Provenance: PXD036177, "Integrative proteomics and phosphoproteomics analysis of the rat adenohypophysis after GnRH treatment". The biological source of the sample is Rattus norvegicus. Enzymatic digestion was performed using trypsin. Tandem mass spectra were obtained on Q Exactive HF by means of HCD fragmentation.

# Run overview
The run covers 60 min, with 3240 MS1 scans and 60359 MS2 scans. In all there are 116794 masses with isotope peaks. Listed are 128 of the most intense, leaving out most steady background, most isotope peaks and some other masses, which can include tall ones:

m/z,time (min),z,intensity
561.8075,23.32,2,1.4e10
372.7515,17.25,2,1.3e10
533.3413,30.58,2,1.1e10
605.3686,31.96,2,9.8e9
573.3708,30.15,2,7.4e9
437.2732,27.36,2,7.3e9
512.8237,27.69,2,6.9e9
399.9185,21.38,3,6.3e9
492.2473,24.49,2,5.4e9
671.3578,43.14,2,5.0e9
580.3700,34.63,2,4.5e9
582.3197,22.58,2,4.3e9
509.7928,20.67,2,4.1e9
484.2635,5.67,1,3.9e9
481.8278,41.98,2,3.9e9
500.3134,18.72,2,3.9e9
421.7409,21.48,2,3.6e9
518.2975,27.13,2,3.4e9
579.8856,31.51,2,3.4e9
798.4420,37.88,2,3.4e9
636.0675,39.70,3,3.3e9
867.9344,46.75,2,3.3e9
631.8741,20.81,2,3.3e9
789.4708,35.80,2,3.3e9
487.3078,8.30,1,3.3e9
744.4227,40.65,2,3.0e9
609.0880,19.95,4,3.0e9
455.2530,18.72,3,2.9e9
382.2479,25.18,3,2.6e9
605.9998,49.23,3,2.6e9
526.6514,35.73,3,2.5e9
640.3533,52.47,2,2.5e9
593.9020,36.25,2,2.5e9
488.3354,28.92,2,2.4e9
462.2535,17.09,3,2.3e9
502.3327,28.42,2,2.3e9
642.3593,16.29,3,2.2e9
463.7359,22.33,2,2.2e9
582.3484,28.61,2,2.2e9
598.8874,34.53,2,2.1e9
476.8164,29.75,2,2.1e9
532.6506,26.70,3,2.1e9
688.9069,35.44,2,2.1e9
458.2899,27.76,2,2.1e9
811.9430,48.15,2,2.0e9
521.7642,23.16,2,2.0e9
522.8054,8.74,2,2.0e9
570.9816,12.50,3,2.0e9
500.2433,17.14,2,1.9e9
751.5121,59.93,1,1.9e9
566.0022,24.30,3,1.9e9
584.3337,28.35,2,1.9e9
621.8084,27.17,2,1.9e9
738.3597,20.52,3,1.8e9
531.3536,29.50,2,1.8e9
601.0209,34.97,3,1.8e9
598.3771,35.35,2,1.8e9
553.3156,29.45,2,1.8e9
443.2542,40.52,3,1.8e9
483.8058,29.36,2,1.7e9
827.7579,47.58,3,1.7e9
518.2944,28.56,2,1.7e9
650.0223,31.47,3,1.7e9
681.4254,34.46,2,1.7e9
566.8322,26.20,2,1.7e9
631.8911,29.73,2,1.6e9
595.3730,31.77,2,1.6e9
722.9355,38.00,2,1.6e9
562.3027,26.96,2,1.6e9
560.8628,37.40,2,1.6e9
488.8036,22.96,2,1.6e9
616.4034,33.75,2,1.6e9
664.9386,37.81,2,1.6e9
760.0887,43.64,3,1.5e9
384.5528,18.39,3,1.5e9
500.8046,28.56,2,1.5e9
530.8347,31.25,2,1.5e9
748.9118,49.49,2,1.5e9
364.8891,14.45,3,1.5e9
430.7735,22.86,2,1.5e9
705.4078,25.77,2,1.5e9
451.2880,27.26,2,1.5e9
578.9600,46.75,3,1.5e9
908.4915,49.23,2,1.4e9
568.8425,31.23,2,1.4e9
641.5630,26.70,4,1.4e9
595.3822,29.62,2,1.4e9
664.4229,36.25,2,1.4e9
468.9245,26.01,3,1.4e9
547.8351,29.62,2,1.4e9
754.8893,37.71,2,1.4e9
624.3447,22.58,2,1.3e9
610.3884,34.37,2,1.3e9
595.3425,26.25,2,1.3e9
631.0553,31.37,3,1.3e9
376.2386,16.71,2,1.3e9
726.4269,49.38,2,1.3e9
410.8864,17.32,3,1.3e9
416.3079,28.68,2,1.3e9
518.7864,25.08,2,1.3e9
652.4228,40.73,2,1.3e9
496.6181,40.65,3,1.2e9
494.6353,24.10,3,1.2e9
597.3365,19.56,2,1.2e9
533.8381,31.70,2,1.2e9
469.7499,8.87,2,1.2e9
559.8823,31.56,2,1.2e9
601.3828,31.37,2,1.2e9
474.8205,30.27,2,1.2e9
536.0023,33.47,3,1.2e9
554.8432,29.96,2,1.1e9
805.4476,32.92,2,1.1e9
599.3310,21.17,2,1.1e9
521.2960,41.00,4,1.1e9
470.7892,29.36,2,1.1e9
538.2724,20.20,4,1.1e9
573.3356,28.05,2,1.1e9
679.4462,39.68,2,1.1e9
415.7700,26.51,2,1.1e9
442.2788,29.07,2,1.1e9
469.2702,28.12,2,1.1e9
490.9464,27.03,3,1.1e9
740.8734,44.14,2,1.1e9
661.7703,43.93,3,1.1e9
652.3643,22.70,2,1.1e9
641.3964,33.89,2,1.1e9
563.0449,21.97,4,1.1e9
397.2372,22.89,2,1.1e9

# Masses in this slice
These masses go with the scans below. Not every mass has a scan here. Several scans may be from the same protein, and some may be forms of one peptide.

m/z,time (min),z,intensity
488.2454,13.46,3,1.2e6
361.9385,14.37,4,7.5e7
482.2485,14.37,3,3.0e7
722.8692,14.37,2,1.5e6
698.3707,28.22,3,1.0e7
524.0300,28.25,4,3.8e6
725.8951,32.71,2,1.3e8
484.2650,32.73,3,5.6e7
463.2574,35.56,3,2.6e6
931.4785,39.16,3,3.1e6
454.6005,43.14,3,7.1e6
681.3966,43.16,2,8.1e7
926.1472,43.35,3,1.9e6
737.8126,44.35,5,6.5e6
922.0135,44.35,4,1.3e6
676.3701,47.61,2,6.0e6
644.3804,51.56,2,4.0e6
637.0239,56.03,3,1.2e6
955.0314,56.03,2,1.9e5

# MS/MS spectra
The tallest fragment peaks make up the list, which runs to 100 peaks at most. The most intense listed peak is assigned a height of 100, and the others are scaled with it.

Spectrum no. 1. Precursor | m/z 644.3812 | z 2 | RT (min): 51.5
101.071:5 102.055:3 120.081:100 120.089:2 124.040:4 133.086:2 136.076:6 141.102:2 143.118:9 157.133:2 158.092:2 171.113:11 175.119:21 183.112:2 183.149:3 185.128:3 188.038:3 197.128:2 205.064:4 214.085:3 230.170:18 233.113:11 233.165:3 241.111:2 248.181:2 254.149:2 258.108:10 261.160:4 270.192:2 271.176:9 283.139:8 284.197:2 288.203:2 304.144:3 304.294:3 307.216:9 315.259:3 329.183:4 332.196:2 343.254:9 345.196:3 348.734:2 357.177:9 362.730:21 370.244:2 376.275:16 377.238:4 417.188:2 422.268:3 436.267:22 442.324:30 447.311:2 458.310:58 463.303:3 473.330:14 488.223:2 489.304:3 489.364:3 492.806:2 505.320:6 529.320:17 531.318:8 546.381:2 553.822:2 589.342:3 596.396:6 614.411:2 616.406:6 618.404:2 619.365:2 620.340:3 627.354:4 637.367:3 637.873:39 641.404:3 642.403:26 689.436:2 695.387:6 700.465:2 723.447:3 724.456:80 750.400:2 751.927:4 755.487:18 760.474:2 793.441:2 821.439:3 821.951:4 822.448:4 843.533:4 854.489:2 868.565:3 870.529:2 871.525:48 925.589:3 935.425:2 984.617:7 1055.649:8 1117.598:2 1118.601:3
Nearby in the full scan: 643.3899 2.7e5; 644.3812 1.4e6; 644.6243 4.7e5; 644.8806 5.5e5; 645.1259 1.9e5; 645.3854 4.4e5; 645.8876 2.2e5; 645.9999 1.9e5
Assignments: 233.113 = y2 | 343.254 = b1 | 442.324 = b2 | 596.396 = b4 | 724.456 = b5 | 871.525 = b6 | 984.617 = b7 | 1055.649 = b8 | 854.489 = b6-NH3 | 315.259 = a1 | 843.533 = a6 | 254.149 = internal VPG | 283.139 = internal PGQ | 284.197 = internal LAV | 332.196 = internal FLA | 101.071 = imm Q | 120.081 = imm F | 230.170 = tag ion
Putative peptide: [+229.1629]-IVPGQFLAVD (high)
Source protein: Splicing factor 3B subunit 3 (Sf3b3, E9PT66)

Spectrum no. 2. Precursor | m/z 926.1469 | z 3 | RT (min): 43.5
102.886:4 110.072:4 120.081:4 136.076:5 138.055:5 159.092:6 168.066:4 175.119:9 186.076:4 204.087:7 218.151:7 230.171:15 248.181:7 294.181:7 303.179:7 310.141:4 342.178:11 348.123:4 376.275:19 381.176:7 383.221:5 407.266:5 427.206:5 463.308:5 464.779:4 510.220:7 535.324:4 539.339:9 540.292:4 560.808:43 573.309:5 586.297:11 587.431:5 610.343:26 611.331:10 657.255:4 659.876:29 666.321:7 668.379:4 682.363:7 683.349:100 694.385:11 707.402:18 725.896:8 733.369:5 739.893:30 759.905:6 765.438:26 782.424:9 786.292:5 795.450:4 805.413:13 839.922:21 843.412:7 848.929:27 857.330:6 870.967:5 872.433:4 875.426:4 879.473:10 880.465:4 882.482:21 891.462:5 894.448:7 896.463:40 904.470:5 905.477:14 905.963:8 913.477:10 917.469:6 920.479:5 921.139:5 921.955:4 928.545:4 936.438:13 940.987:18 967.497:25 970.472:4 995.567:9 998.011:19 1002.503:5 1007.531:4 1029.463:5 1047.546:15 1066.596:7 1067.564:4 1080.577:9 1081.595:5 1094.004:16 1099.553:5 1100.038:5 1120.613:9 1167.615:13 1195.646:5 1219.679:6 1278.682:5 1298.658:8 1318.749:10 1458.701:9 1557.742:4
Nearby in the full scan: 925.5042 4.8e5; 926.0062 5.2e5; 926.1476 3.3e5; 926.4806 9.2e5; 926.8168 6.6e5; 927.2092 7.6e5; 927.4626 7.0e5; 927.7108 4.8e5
Assignments: 175.119 = y1 | 303.179 = y2 | 586.297 = y5 | 683.349 = y6 | 342.178 = y6^2 | 782.424 = y7 | 896.463 = y8 | 967.497 = y9 | 1080.577 = y10 | 1167.615 = y11 | 1298.658 = y12 | 1557.742 = y14 | 921.955 = y17^2 | 587.431 = b1 | 1120.613 = b6 | 560.808 = b6^2 | 1219.679 = b7 | 610.343 = b7^2 | 1318.749 = b8 | 659.876 = b8^2 | 739.893 = b9^2 | 805.413 = b10^2 | 848.929 = b11^2 | 905.477 = b12^2 | 940.987 = b13^2 | 998.011 = b14^2 | 1047.546 = b15^2 | 666.321 = y6-NH3 | 839.922 = b11-H2O^2 | 920.479 = precursor-NH3^3 | 294.181 = internal VPP | 348.123 = internal EMS | 381.176 = internal PPGE | 230.171 = tag ion
Putative peptide: [+229.1629]-K[+229.1629]EMSADVVC[+57.0215]MSLANVPPGEQR (high)
Source protein: Splicing factor 3B subunit 3 (Sf3b3, E9PT66)

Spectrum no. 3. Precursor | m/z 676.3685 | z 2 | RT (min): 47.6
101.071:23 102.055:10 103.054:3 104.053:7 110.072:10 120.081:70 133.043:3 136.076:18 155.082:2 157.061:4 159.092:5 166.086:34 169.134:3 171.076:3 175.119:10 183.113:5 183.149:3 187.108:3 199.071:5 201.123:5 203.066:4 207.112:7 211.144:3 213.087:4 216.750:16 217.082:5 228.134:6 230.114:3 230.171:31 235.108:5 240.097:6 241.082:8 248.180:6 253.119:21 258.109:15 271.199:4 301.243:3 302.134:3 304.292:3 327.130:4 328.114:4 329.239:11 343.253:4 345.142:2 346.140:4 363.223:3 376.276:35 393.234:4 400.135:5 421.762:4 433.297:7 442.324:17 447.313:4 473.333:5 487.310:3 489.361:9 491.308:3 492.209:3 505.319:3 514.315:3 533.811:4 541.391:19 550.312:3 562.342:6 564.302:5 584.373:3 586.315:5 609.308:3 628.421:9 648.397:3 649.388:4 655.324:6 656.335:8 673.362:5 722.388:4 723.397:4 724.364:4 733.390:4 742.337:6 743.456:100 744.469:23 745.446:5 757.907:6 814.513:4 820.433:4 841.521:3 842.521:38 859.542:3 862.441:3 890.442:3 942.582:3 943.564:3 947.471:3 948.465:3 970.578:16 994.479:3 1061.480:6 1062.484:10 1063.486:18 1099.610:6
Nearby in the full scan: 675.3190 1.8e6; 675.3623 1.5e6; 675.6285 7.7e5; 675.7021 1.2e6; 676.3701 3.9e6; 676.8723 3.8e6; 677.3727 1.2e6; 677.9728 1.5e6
Assignments: 166.086 = y1 | 253.119 = y2 | 329.239 = b1 | 442.324 = b2 | 541.391 = b3 | 628.421 = b4 | 743.456 = b5 | 842.521 = b6 | 970.578 = b7 | 235.108 = y2-H2O | 492.209 = y4-H2O | 301.243 = a1 | 942.582 = a7 | 302.134 = internal VSD | 327.130 = internal QES-H2O | 345.142 = internal QES | 101.071 = imm Q | 102.055 = imm E | 120.081 = imm F | 230.171 = tag ion
Putative peptide: [+229.1629]-VIVSDVQESF (high)
Source protein: Splicing factor 3B subunit 3 (Sf3b3, E9PT66)

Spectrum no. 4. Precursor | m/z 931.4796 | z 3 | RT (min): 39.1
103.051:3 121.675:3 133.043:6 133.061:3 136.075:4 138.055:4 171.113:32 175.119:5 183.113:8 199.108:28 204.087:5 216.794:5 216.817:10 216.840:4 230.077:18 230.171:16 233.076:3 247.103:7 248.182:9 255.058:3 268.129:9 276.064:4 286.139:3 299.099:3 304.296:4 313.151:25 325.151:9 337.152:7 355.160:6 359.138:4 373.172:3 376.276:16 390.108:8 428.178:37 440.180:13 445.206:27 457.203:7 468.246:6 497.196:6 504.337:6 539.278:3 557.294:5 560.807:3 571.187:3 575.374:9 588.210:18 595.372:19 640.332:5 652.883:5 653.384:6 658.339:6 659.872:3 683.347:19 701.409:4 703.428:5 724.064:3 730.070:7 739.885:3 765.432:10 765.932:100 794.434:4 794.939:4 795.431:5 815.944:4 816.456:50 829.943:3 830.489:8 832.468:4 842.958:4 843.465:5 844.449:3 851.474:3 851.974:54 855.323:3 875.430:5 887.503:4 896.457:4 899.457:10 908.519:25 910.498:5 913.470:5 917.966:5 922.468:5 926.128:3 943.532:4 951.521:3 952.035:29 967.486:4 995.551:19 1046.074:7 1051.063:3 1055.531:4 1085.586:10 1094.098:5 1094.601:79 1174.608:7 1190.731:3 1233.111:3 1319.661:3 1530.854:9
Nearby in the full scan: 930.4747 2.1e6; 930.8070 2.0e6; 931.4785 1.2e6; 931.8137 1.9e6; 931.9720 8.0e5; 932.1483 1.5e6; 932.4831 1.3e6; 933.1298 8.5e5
Against scan 2, the neutral mass is about 16.00 Da heavier. Recurring here: that scan's b6^2, b8^2, b9^2, y1, y6, y8 and y9. Shifted by that mass, divided by the ion's charge: scan 2's b12^2 to 913.470, b15^2 to 1055.531.
Assignments: 175.119 = y1 | 683.347 = y6 | 896.457 = y8 | 967.486 = y9 | 560.807 = b6^2 | 659.872 = b8^2 | 739.885 = b9^2 | 913.470 = b12^2 | 1055.531 = b15^2 | 830.489 = b3-NH3 | 133.043 = imm C(cam) | 230.171 = tag ion
Putative peptide: [+229.1629]-K[+229.1629]EMSADVVC[+57.0215]M[+15.9949]SLANVPPGEQR (fairly high)
Source protein: Splicing factor 3B subunit 3 (Sf3b3, E9PT66)

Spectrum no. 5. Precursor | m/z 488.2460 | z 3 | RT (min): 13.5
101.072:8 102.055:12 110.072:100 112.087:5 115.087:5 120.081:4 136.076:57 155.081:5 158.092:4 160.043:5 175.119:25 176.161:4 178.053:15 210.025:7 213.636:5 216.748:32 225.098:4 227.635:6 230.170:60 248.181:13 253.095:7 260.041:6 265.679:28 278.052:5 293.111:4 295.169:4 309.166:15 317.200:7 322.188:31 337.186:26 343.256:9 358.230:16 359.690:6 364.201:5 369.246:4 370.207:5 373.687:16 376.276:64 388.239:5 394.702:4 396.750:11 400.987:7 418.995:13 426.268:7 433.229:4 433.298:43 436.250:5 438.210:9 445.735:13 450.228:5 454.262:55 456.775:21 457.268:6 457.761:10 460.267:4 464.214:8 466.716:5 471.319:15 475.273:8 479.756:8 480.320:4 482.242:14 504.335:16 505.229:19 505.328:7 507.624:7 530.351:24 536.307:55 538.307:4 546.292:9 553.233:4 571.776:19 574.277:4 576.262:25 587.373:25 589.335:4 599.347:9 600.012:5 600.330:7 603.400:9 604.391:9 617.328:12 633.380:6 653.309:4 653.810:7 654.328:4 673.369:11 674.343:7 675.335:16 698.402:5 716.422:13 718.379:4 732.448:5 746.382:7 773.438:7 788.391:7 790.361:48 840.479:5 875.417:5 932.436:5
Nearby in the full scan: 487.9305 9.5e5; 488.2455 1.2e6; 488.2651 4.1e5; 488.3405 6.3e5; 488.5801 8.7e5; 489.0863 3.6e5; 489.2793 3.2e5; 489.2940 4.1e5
Assignments: 376.276 = y1 | 536.307 = y2 | 673.369 = y3 | 337.186 = y3^2 | 788.391 = y4 | 394.702 = y4^2 | 479.756 = y6^2 | 505.229 = b2 | 576.262 = b3 | 675.335 = b4 | 790.361 = b5 | 464.214 = b6^2 | 482.242 = precursor-H2O^3 | 110.072 = imm H | 230.170 = tag ion
Putative peptide: [+229.1629]-C[+57.0215]N[+0.9840]AVDHC[+57.0215]K[+229.1629] (high)
Source protein: Prosaposin (Psap, P10960)

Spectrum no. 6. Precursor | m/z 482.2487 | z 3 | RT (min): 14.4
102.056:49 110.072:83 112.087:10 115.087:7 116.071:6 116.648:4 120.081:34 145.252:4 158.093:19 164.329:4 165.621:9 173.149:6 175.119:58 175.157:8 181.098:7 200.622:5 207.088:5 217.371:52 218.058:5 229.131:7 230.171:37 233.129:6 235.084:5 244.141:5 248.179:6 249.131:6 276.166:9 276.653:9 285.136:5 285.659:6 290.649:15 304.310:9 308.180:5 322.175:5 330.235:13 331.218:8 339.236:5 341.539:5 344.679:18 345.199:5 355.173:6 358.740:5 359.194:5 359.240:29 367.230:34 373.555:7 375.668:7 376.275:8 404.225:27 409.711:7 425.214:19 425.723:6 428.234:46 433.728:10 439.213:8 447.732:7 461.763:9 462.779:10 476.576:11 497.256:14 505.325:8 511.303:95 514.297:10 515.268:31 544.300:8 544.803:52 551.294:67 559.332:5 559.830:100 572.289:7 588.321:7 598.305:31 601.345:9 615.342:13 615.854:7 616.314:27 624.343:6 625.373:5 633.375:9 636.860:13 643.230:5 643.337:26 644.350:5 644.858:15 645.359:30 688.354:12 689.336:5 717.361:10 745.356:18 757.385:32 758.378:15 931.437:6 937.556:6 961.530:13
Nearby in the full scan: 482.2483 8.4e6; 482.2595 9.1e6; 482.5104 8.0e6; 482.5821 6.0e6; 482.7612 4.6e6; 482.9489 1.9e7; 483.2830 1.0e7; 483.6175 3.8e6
Assignments: 175.119 = y1 | 276.166 = y2 | 404.225 = y3 | 551.294 = y4 | 688.354 = y5 | 344.679 = y5^2 | 931.437 = y7 | 367.230 = b1 | 514.297 = b2 | 643.337 = b3 | 322.175 = b3^2 | 757.385 = b4 | 158.093 = y1-NH3 | 439.213 = b5-NH3^2 | 339.236 = a1 | 615.342 = a3 | 476.576 = precursor-NH3^3 | 102.056 = imm E | 110.072 = imm H | 112.087 = imm R-NH3 | 120.081 = imm F | 230.171 = tag ion
Putative peptide: [+229.1629]-HFENHFQTR (high)
Source protein: DnaJ homolog subfamily B member 9 (Dnajb9, P97554)

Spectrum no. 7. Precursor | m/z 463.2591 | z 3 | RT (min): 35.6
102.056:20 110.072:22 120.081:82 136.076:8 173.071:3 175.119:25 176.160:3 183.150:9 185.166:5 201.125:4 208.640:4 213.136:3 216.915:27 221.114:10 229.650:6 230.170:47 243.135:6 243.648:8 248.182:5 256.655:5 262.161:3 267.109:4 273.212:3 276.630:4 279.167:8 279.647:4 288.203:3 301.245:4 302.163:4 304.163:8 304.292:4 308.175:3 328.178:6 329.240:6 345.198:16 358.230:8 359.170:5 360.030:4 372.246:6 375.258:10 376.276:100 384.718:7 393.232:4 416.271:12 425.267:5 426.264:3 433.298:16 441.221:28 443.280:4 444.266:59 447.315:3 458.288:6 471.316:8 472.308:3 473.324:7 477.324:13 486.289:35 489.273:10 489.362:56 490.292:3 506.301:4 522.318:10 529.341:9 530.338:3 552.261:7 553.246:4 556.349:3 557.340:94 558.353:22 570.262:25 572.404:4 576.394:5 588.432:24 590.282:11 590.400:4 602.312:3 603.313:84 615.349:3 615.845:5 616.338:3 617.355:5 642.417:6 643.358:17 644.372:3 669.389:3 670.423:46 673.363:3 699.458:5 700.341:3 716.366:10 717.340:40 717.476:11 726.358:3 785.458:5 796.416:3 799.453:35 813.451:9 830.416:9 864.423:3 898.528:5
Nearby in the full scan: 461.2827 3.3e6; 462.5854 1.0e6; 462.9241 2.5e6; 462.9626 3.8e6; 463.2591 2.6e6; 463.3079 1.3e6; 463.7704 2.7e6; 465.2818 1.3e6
Assignments: 175.119 = y1 | 304.163 = y2 | 441.221 = y3 | 221.114 = y3^2 | 570.262 = y4 | 717.340 = y5 | 359.170 = y5^2 | 830.416 = y6 | 345.198 = b1 | 444.266 = b2 | 276.630 = y4-H2O^2 | 416.271 = a2 | 102.056 = imm E | 110.072 = imm H | 120.081 = imm F | 230.170 = tag ion
Putative peptide: [+229.1629]-DVLLFEHER via the M+1 peak (high)
Source protein: Transmembrane protein 223 (Tmem223, D4AC93)

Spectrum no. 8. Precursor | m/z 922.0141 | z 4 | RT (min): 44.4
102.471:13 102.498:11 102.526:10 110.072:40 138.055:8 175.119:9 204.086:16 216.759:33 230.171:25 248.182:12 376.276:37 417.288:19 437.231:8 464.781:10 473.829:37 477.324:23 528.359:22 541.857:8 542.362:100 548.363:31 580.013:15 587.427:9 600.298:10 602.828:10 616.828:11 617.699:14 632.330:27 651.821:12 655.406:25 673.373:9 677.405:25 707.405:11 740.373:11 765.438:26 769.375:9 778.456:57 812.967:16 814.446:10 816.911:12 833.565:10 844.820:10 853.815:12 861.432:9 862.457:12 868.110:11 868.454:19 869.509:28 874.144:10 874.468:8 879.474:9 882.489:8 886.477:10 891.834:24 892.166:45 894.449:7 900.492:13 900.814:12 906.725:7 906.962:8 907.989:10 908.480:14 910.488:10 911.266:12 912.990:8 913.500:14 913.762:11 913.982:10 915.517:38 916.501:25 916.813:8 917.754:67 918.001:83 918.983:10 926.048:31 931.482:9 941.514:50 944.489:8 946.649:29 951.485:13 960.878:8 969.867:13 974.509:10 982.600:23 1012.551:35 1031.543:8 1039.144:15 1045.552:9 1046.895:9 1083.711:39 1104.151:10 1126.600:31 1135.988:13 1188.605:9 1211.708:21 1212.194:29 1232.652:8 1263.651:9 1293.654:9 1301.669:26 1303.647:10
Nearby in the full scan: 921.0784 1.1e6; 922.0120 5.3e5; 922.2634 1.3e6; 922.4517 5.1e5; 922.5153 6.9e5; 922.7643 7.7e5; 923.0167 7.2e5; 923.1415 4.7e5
Assignments: 376.276 = y1 | 477.324 = y2 | 548.363 = y3 | 677.405 = y4 | 778.456 = y5 | 941.514 = y6 | 1012.551 = y7 | 1126.600 = y8 | 1263.651 = y9 | 632.330 = y9^2 | 740.373 = y11^2 | 861.432 = y13^2 | 974.509 = y15^2 | 1188.605 = y19^2 | 1301.669 = y21^2 | 868.110 = y21^3 | 951.485 = y23^3 | 587.427 = b1 | 833.565 = b3 | 417.288 = b3^2 | 946.649 = b4 | 473.829 = b4^2 | 1083.711 = b5 | 542.362 = b5^2 | 655.406 = b7^2 | 812.967 = b10^2 | 869.509 = b11^2 | 580.013 = b11^3 | 926.048 = b12^2 | 617.699 = b12^3 | 982.600 = b13^2 | 1039.144 = b14^2 | 1211.708 = b17^2 | 853.815 = b18^3 | 891.834 = b19^3 | 915.517 = b20^3 | 969.867 = b21^3 | 917.754 = precursor-NH3^4 | 110.072 = imm H | 230.171 = tag ion | 892.166 = b19^3 isotope | 918.001 = precursor-NH3^4 isotope
Putative peptide: [+229.1629]-K[+229.1629]FVIHPESNNLIIIETDHNAYTEATK[+229.1629] (high)
Source protein: Splicing factor 3B subunit 3 (Sf3b3, E9PT66)

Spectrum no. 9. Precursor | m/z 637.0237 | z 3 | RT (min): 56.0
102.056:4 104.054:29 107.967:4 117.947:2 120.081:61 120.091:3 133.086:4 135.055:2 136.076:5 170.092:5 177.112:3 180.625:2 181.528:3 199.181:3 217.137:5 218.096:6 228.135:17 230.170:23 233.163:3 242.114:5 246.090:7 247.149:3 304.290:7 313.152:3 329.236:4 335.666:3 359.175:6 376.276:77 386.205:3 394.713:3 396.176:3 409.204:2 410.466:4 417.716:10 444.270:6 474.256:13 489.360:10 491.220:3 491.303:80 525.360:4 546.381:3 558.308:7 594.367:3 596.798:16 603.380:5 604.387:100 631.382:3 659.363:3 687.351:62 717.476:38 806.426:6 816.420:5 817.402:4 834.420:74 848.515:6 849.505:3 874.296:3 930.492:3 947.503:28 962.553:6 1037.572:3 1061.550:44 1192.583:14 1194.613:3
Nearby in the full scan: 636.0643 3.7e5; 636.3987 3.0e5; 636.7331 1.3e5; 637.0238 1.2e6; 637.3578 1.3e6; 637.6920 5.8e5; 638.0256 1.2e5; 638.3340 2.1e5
Assignments: 376.276 = y1 | 491.303 = y2 | 604.387 = y3 | 717.476 = y4 | 848.515 = y5 | 962.553 = y6 | 329.236 = b1 | 444.270 = b2 | 558.308 = b3 | 687.351 = b4 | 834.420 = b5 | 947.503 = b6 | 1061.550 = b7 | 1192.583 = b8 | 816.420 = b5-H2O | 817.402 = b5-NH3 | 806.426 = a5 | 218.096 = internal NM-CO | 228.135 = internal LN | 246.090 = internal NM | 359.175 = internal LNM | 102.056 = imm E | 104.054 = imm M | 120.081 = imm F | 230.170 = tag ion
Putative peptide: [+229.1629]-VDNEFLNMLLDK[+229.1629] (high)
Source protein: Splicing factor, arginine/serine-rich 14 (Predicted) (Sugp2, A6KA71)

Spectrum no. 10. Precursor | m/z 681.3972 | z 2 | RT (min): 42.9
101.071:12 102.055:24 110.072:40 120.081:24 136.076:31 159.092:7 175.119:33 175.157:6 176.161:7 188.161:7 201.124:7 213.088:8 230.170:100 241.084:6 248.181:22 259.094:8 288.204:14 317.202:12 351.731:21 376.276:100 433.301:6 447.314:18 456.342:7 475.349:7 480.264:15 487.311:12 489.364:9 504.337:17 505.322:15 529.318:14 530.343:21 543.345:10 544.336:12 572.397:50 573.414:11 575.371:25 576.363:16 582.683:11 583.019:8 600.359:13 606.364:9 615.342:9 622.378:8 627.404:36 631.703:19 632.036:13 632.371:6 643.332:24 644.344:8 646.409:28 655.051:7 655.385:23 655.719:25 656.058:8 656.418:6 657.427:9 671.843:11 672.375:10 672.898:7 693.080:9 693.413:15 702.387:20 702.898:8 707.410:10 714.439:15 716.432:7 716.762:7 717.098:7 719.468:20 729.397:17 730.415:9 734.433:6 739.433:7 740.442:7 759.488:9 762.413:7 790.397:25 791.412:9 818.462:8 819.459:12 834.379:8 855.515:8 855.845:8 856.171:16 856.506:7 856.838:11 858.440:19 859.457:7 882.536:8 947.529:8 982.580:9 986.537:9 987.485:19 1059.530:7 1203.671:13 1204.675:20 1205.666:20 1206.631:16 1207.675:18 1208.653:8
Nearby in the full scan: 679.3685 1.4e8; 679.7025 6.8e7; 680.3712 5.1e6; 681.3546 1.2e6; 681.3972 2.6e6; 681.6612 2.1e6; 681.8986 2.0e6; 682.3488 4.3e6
Assignments: 376.276 = y1 | 475.349 = y2 | 572.397 = y3 | 719.468 = y4 | 882.536 = y5 | 317.202 = b1 | 480.264 = b2 | 643.332 = b3 | 790.397 = b4 | 986.537 = b6 | 615.342 = a3 | 120.081 = imm F | 136.076 = imm Y | 230.170 = tag ion
Putative peptide: [+229.1629]-SYYFPVK[+229.1629] (high)
Source protein: Splicing factor 3B subunit 3 (Sf3b3, E9PT66)

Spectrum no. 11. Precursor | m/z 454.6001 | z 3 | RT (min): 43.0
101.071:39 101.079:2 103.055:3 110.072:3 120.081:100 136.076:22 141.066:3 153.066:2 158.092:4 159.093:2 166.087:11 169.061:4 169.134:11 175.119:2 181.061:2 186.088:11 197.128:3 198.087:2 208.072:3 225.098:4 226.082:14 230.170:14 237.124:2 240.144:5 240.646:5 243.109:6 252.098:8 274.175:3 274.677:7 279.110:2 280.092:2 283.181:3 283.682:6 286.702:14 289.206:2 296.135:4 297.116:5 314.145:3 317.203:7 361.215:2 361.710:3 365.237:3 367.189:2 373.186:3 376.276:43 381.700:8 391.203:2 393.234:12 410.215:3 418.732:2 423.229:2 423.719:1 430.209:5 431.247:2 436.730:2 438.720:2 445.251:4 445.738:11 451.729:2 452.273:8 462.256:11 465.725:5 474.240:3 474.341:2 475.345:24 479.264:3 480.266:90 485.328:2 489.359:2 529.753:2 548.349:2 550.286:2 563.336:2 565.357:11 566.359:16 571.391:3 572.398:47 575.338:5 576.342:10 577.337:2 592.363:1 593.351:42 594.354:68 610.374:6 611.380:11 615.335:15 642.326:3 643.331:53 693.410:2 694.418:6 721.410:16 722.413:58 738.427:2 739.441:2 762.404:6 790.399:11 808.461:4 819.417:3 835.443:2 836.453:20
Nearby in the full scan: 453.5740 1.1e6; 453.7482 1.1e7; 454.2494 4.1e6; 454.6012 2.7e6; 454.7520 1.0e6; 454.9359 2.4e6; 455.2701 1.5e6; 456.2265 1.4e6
Same neutral mass as scan 10, in a different charge state and at about the same time. The peaks in common include scan 10's b1, b2, b3, b4, y1, y2 and y3.
Assignments: 376.276 = y1 | 475.345 = y2 | 572.398 = y3 | 286.702 = y3^2 | 317.203 = b1 | 480.266 = b2 | 643.331 = b3 | 790.399 = b4 | 462.256 = b2-H2O | 289.206 = a1 | 452.273 = a2 | 615.335 = a3 | 762.404 = a4 | 169.134 = internal PV-CO | 197.128 = internal PV | 120.081 = imm F | 136.076 = imm Y | 230.170 = tag ion
Putative peptide: [+229.1629]-SYYFPVK[+229.1629] (fairly high)
Source protein: Splicing factor 3B subunit 3 (Sf3b3, E9PT66)

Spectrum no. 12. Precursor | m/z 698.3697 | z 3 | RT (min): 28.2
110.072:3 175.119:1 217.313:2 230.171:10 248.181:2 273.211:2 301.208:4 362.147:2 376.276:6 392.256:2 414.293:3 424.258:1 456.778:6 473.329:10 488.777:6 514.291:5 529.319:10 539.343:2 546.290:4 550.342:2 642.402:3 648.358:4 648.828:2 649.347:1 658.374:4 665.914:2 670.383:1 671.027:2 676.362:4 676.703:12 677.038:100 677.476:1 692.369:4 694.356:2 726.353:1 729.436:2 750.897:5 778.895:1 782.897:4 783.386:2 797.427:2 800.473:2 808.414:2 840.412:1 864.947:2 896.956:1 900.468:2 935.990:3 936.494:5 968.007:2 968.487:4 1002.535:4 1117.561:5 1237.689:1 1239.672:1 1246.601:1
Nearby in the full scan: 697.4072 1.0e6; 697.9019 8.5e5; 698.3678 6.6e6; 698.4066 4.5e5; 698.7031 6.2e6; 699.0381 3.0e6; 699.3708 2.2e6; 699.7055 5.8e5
Assignments: 376.276 = y1 | 473.329 = y2 | 424.258 = y5^2 | 488.777 = y6^2 | 546.290 = y7^2 | 726.353 = y11^2 | 782.897 = y12^2 | 840.412 = y13^2 | 896.956 = y14^2 | 301.208 = b1 | 414.293 = b2 | 529.319 = b3 | 642.402 = b4 | 729.436 = b5 | 800.473 = b6 | 1002.535 = b8 | 1117.561 = b9 | 1246.601 = b10 | 392.256 = y5-CH4SO^2 | 456.778 = y6-CH4SO^2 | 514.291 = y7-CH4SO^2 | 694.356 = y11-CH4SO^2 | 750.897 = y12-CH4SO^2 | 808.414 = y13-CH4SO^2 | 273.211 = a1 | 677.038 = precursor-CH4SO^3 | 692.369 = precursor-H2O^3 | 230.171 = tag ion
Putative peptide: [+229.1629]-ALDISASDDEM[+15.9949]ARPK[+229.1629] (high)
Source protein: Acylamino-acid-releasing enzyme (Apeh, P13676)

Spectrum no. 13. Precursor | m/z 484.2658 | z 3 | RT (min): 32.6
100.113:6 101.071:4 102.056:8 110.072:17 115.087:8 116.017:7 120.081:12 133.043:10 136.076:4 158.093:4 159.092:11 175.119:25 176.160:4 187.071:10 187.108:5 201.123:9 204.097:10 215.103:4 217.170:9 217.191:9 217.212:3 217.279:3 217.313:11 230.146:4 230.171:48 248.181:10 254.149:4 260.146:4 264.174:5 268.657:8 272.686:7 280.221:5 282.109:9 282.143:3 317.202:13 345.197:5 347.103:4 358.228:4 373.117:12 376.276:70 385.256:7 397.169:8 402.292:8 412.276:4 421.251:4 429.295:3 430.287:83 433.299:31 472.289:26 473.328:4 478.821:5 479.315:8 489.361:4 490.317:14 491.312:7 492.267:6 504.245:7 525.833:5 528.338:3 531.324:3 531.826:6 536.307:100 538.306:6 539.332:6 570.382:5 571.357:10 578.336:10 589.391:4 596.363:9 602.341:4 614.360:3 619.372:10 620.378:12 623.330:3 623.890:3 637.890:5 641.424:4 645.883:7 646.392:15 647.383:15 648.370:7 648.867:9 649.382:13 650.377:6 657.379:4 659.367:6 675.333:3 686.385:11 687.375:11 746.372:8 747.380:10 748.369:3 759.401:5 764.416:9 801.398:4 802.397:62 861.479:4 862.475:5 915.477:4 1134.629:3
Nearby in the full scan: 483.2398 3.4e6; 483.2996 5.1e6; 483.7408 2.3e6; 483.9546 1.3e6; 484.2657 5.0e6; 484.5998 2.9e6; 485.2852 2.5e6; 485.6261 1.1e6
Assignments: 376.276 = y1 | 536.307 = y2 | 268.657 = y2^2 | 764.416 = y4 | 317.202 = b1 | 430.287 = b2 | 687.375 = b4 | 802.397 = b5 | 915.477 = b6 | 260.146 = y2-NH3^2 | 412.276 = b2-H2O | 402.292 = a2 | 373.117 = internal PC[+57.0215]D | 133.043 = imm C(cam) | 230.171 = tag ion
Putative peptide: [+229.1629]-SLPC[+57.0215]DIC[+57.0215]K[+229.1629] (high)
Source protein: Prosaposin (Psap, P10960)

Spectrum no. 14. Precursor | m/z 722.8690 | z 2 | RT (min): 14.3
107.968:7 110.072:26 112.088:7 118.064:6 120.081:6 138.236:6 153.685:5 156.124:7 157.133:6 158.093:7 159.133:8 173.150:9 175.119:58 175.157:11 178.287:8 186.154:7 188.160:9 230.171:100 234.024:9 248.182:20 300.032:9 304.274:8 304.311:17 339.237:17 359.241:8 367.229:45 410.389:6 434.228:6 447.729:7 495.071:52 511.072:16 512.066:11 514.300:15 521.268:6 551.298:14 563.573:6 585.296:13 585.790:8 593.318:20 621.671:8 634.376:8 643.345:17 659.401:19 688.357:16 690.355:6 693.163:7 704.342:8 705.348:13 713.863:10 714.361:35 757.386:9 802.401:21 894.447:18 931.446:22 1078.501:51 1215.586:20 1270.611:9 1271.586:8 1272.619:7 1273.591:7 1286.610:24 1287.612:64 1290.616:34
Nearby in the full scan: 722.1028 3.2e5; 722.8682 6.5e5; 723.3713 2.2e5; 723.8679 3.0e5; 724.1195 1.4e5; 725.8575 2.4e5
Same neutral mass as scan 6, in a different charge state and at about the same time. The peaks in common include that scan's b1, b2, b3, b4, y1, y4, y5 and y7.
Assignments: 175.119 = y1 | 551.298 = y4 | 688.357 = y5 | 802.401 = y6 | 931.446 = y7 | 1078.501 = y8 | 367.229 = b1 | 514.300 = b2 | 643.345 = b3 | 757.386 = b4 | 894.447 = b5 | 447.729 = b5^2 | 521.268 = b6^2 | 585.296 = b7^2 | 1270.611 = b8 | 158.093 = y1-NH3 | 339.237 = a1 | 713.863 = precursor-H2O^2 | 714.361 = precursor-NH3^2 | 110.072 = imm H | 112.088 = imm R-NH3 | 120.081 = imm F | 230.171 = tag ion
Putative peptide: [+229.1629]-HFENHFQTR (high)
Source protein: DnaJ homolog subfamily B member 9 (Dnajb9, P97554)

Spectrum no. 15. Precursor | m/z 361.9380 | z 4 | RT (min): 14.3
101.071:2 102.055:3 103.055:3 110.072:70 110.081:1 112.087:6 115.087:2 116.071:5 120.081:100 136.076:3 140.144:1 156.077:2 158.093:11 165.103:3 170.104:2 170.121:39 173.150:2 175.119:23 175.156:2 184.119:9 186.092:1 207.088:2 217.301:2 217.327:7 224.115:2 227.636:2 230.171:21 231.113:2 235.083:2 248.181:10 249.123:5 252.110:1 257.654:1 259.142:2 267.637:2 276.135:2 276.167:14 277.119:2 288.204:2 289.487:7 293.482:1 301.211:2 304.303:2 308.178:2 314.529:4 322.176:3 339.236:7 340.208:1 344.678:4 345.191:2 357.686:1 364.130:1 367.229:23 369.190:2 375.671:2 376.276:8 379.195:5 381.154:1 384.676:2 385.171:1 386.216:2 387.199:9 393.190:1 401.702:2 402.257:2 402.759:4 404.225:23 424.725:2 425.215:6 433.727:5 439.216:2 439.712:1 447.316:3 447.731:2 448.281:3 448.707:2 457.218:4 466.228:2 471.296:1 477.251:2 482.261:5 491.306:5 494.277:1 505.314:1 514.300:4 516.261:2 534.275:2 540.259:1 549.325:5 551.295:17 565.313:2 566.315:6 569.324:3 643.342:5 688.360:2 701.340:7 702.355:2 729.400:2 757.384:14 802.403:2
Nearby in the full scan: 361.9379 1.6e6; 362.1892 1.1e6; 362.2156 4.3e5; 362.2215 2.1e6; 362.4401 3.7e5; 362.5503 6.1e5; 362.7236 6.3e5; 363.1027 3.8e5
Same neutral mass as scan 14, at another charge and at about the same time. The peaks in common include that scan's b2, b3, b4, b5^2, y1, y4, y5 and y6.
Assignments: 175.119 = y1 | 276.167 = y2 | 404.225 = y3 | 551.295 = y4 | 688.360 = y5 | 344.678 = y5^2 | 802.403 = y6 | 401.702 = y6^2 | 466.228 = y7^2 | 367.229 = b1 | 184.119 = b1^2 | 514.300 = b2 | 257.654 = b2^2 | 643.342 = b3 | 322.176 = b3^2 | 757.384 = b4 | 379.195 = b4^2 | 447.731 = b5^2 | 158.093 = y1-NH3 | 259.142 = y2-NH3 | 386.216 = y3-H2O | 387.199 = y3-NH3 | 534.275 = y4-NH3 | 267.637 = y4-NH3^2 | 393.190 = y6-NH3^2 | 457.218 = y7-H2O^2 | 439.216 = b5-NH3^2 | 339.236 = a1 | 357.686 = precursor-NH3^4 | 224.115 = internal NH-CO | 249.123 = internal FE-CO | 252.110 = internal NH | 276.135 = internal FQ | 277.119 = internal FE | 381.154 = internal ENH | 101.071 = imm Q | 102.055 = imm E | 110.072 = imm H | 112.087 = imm R-NH3 | 120.081 = imm F | 230.171 = tag ion
Putative peptide: [+229.1629]-HFENHFQTR (high)
Source protein: DnaJ homolog subfamily B member 9 (Dnajb9, P97554)

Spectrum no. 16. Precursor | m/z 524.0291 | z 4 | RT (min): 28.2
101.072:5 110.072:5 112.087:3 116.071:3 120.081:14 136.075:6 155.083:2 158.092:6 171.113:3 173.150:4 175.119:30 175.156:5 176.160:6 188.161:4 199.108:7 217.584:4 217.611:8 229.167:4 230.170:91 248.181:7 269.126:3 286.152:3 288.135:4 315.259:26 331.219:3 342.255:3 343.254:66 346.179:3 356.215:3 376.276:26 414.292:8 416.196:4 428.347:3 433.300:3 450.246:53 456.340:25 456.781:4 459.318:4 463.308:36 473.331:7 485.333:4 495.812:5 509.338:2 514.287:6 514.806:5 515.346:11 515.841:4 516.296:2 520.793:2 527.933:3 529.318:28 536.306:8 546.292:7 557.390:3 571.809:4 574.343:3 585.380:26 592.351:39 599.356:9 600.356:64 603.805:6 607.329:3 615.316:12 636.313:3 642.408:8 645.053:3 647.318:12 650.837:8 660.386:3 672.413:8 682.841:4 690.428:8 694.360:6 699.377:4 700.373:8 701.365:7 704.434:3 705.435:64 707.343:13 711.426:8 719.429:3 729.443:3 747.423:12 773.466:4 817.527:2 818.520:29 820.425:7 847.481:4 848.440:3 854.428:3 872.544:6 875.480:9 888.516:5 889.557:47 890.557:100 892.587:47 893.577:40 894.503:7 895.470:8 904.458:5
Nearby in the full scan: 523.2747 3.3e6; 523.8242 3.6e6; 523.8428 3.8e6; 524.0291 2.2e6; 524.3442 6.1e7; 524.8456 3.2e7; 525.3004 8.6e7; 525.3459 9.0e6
Same neutral mass as scan 12, in a different charge state and at about the same time. The peaks in common include scan 12's b2, b3, b4, b5, y1, y2 and y7^2.
Assignments: 376.276 = y1 | 473.331 = y2 | 546.292 = y7^2 | 603.805 = y8^2 | 647.318 = y9^2 | 682.841 = y10^2 | 414.292 = b2 | 529.318 = b3 | 642.408 = b4 | 729.443 = b5 | 571.809 = y8-CH4SO^2 | 650.837 = y10-CH4SO^2 | 711.426 = b5-H2O | 112.087 = imm R-NH3 | 230.170 = tag ion
Putative peptide: [+229.1629]-ALDISASDDEM[+15.9949]ARPK[+229.1629] (fairly high)
Source protein: Acylamino-acid-releasing enzyme (Apeh, P13676)

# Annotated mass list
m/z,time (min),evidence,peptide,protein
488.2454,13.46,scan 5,[+229.1629]-C[+57.0215]N[+0.9840]AVDHC[+57.0215]K[+229.1629],Psap
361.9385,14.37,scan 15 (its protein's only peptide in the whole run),[+229.1629]-HFENHFQTR,Dnajb9 (rests on one peptide)
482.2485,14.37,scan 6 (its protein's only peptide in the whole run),[+229.1629]-HFENHFQTR,Dnajb9 (rests on one peptide)
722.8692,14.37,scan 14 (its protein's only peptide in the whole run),[+229.1629]-HFENHFQTR,Dnajb9 (rests on one peptide)
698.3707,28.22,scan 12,[+229.1629]-ALDISASDDEM[+15.9949]ARPK[+229.1629],Apeh
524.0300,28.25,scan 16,[+229.1629]-ALDISASDDEM[+15.9949]ARPK[+229.1629],Apeh
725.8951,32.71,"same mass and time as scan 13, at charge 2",[+229.1629]-SLPC[+57.0215]DIC[+57.0215]K[+229.1629],Psap
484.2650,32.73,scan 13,[+229.1629]-SLPC[+57.0215]DIC[+57.0215]K[+229.1629],Psap
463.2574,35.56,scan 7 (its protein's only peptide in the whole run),[+229.1629]-DVLLFEHER via the M+1 peak,Tmem223 (rests on one peptide)
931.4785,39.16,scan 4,[+229.1629]-K[+229.1629]EMSADVVC[+57.0215]M[+15.9949]SLANVPPGEQR,Sf3b3
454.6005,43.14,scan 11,[+229.1629]-SYYFPVK[+229.1629],Sf3b3
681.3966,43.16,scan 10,[+229.1629]-SYYFPVK[+229.1629],Sf3b3
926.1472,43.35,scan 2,[+229.1629]-K[+229.1629]EMSADVVC[+57.0215]MSLANVPPGEQR,Sf3b3
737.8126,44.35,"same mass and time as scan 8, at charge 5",[+229.1629]-K[+229.1629]FVIHPESNNLIIIETDHNAYTEATK[+229.1629],Sf3b3
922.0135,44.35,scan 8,[+229.1629]-K[+229.1629]FVIHPESNNLIIIETDHNAYTEATK[+229.1629],Sf3b3
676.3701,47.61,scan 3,[+229.1629]-VIVSDVQESF,Sf3b3
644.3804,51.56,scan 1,[+229.1629]-IVPGQFLAVD,Sf3b3
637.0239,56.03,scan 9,[+229.1629]-VDNEFLNMLLDK[+229.1629],Sugp2
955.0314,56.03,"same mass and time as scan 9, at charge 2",[+229.1629]-VDNEFLNMLLDK[+229.1629],Sugp2

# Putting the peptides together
- Scans 1, 2, 3, 4, 8, 10 and 11: 5 peptides of Splicing factor 3B subunit 3 (Sf3b3, E9PT66). These scans cover residues 115-124, 581-601, 787-812, 1000-1009 and 1165-1171 of its 1217 residues.
- Scans 5 and 13: 2 peptides of Prosaposin (Psap, P10960). These scans cover residues 60-67 and 542-549 of its 554 residues.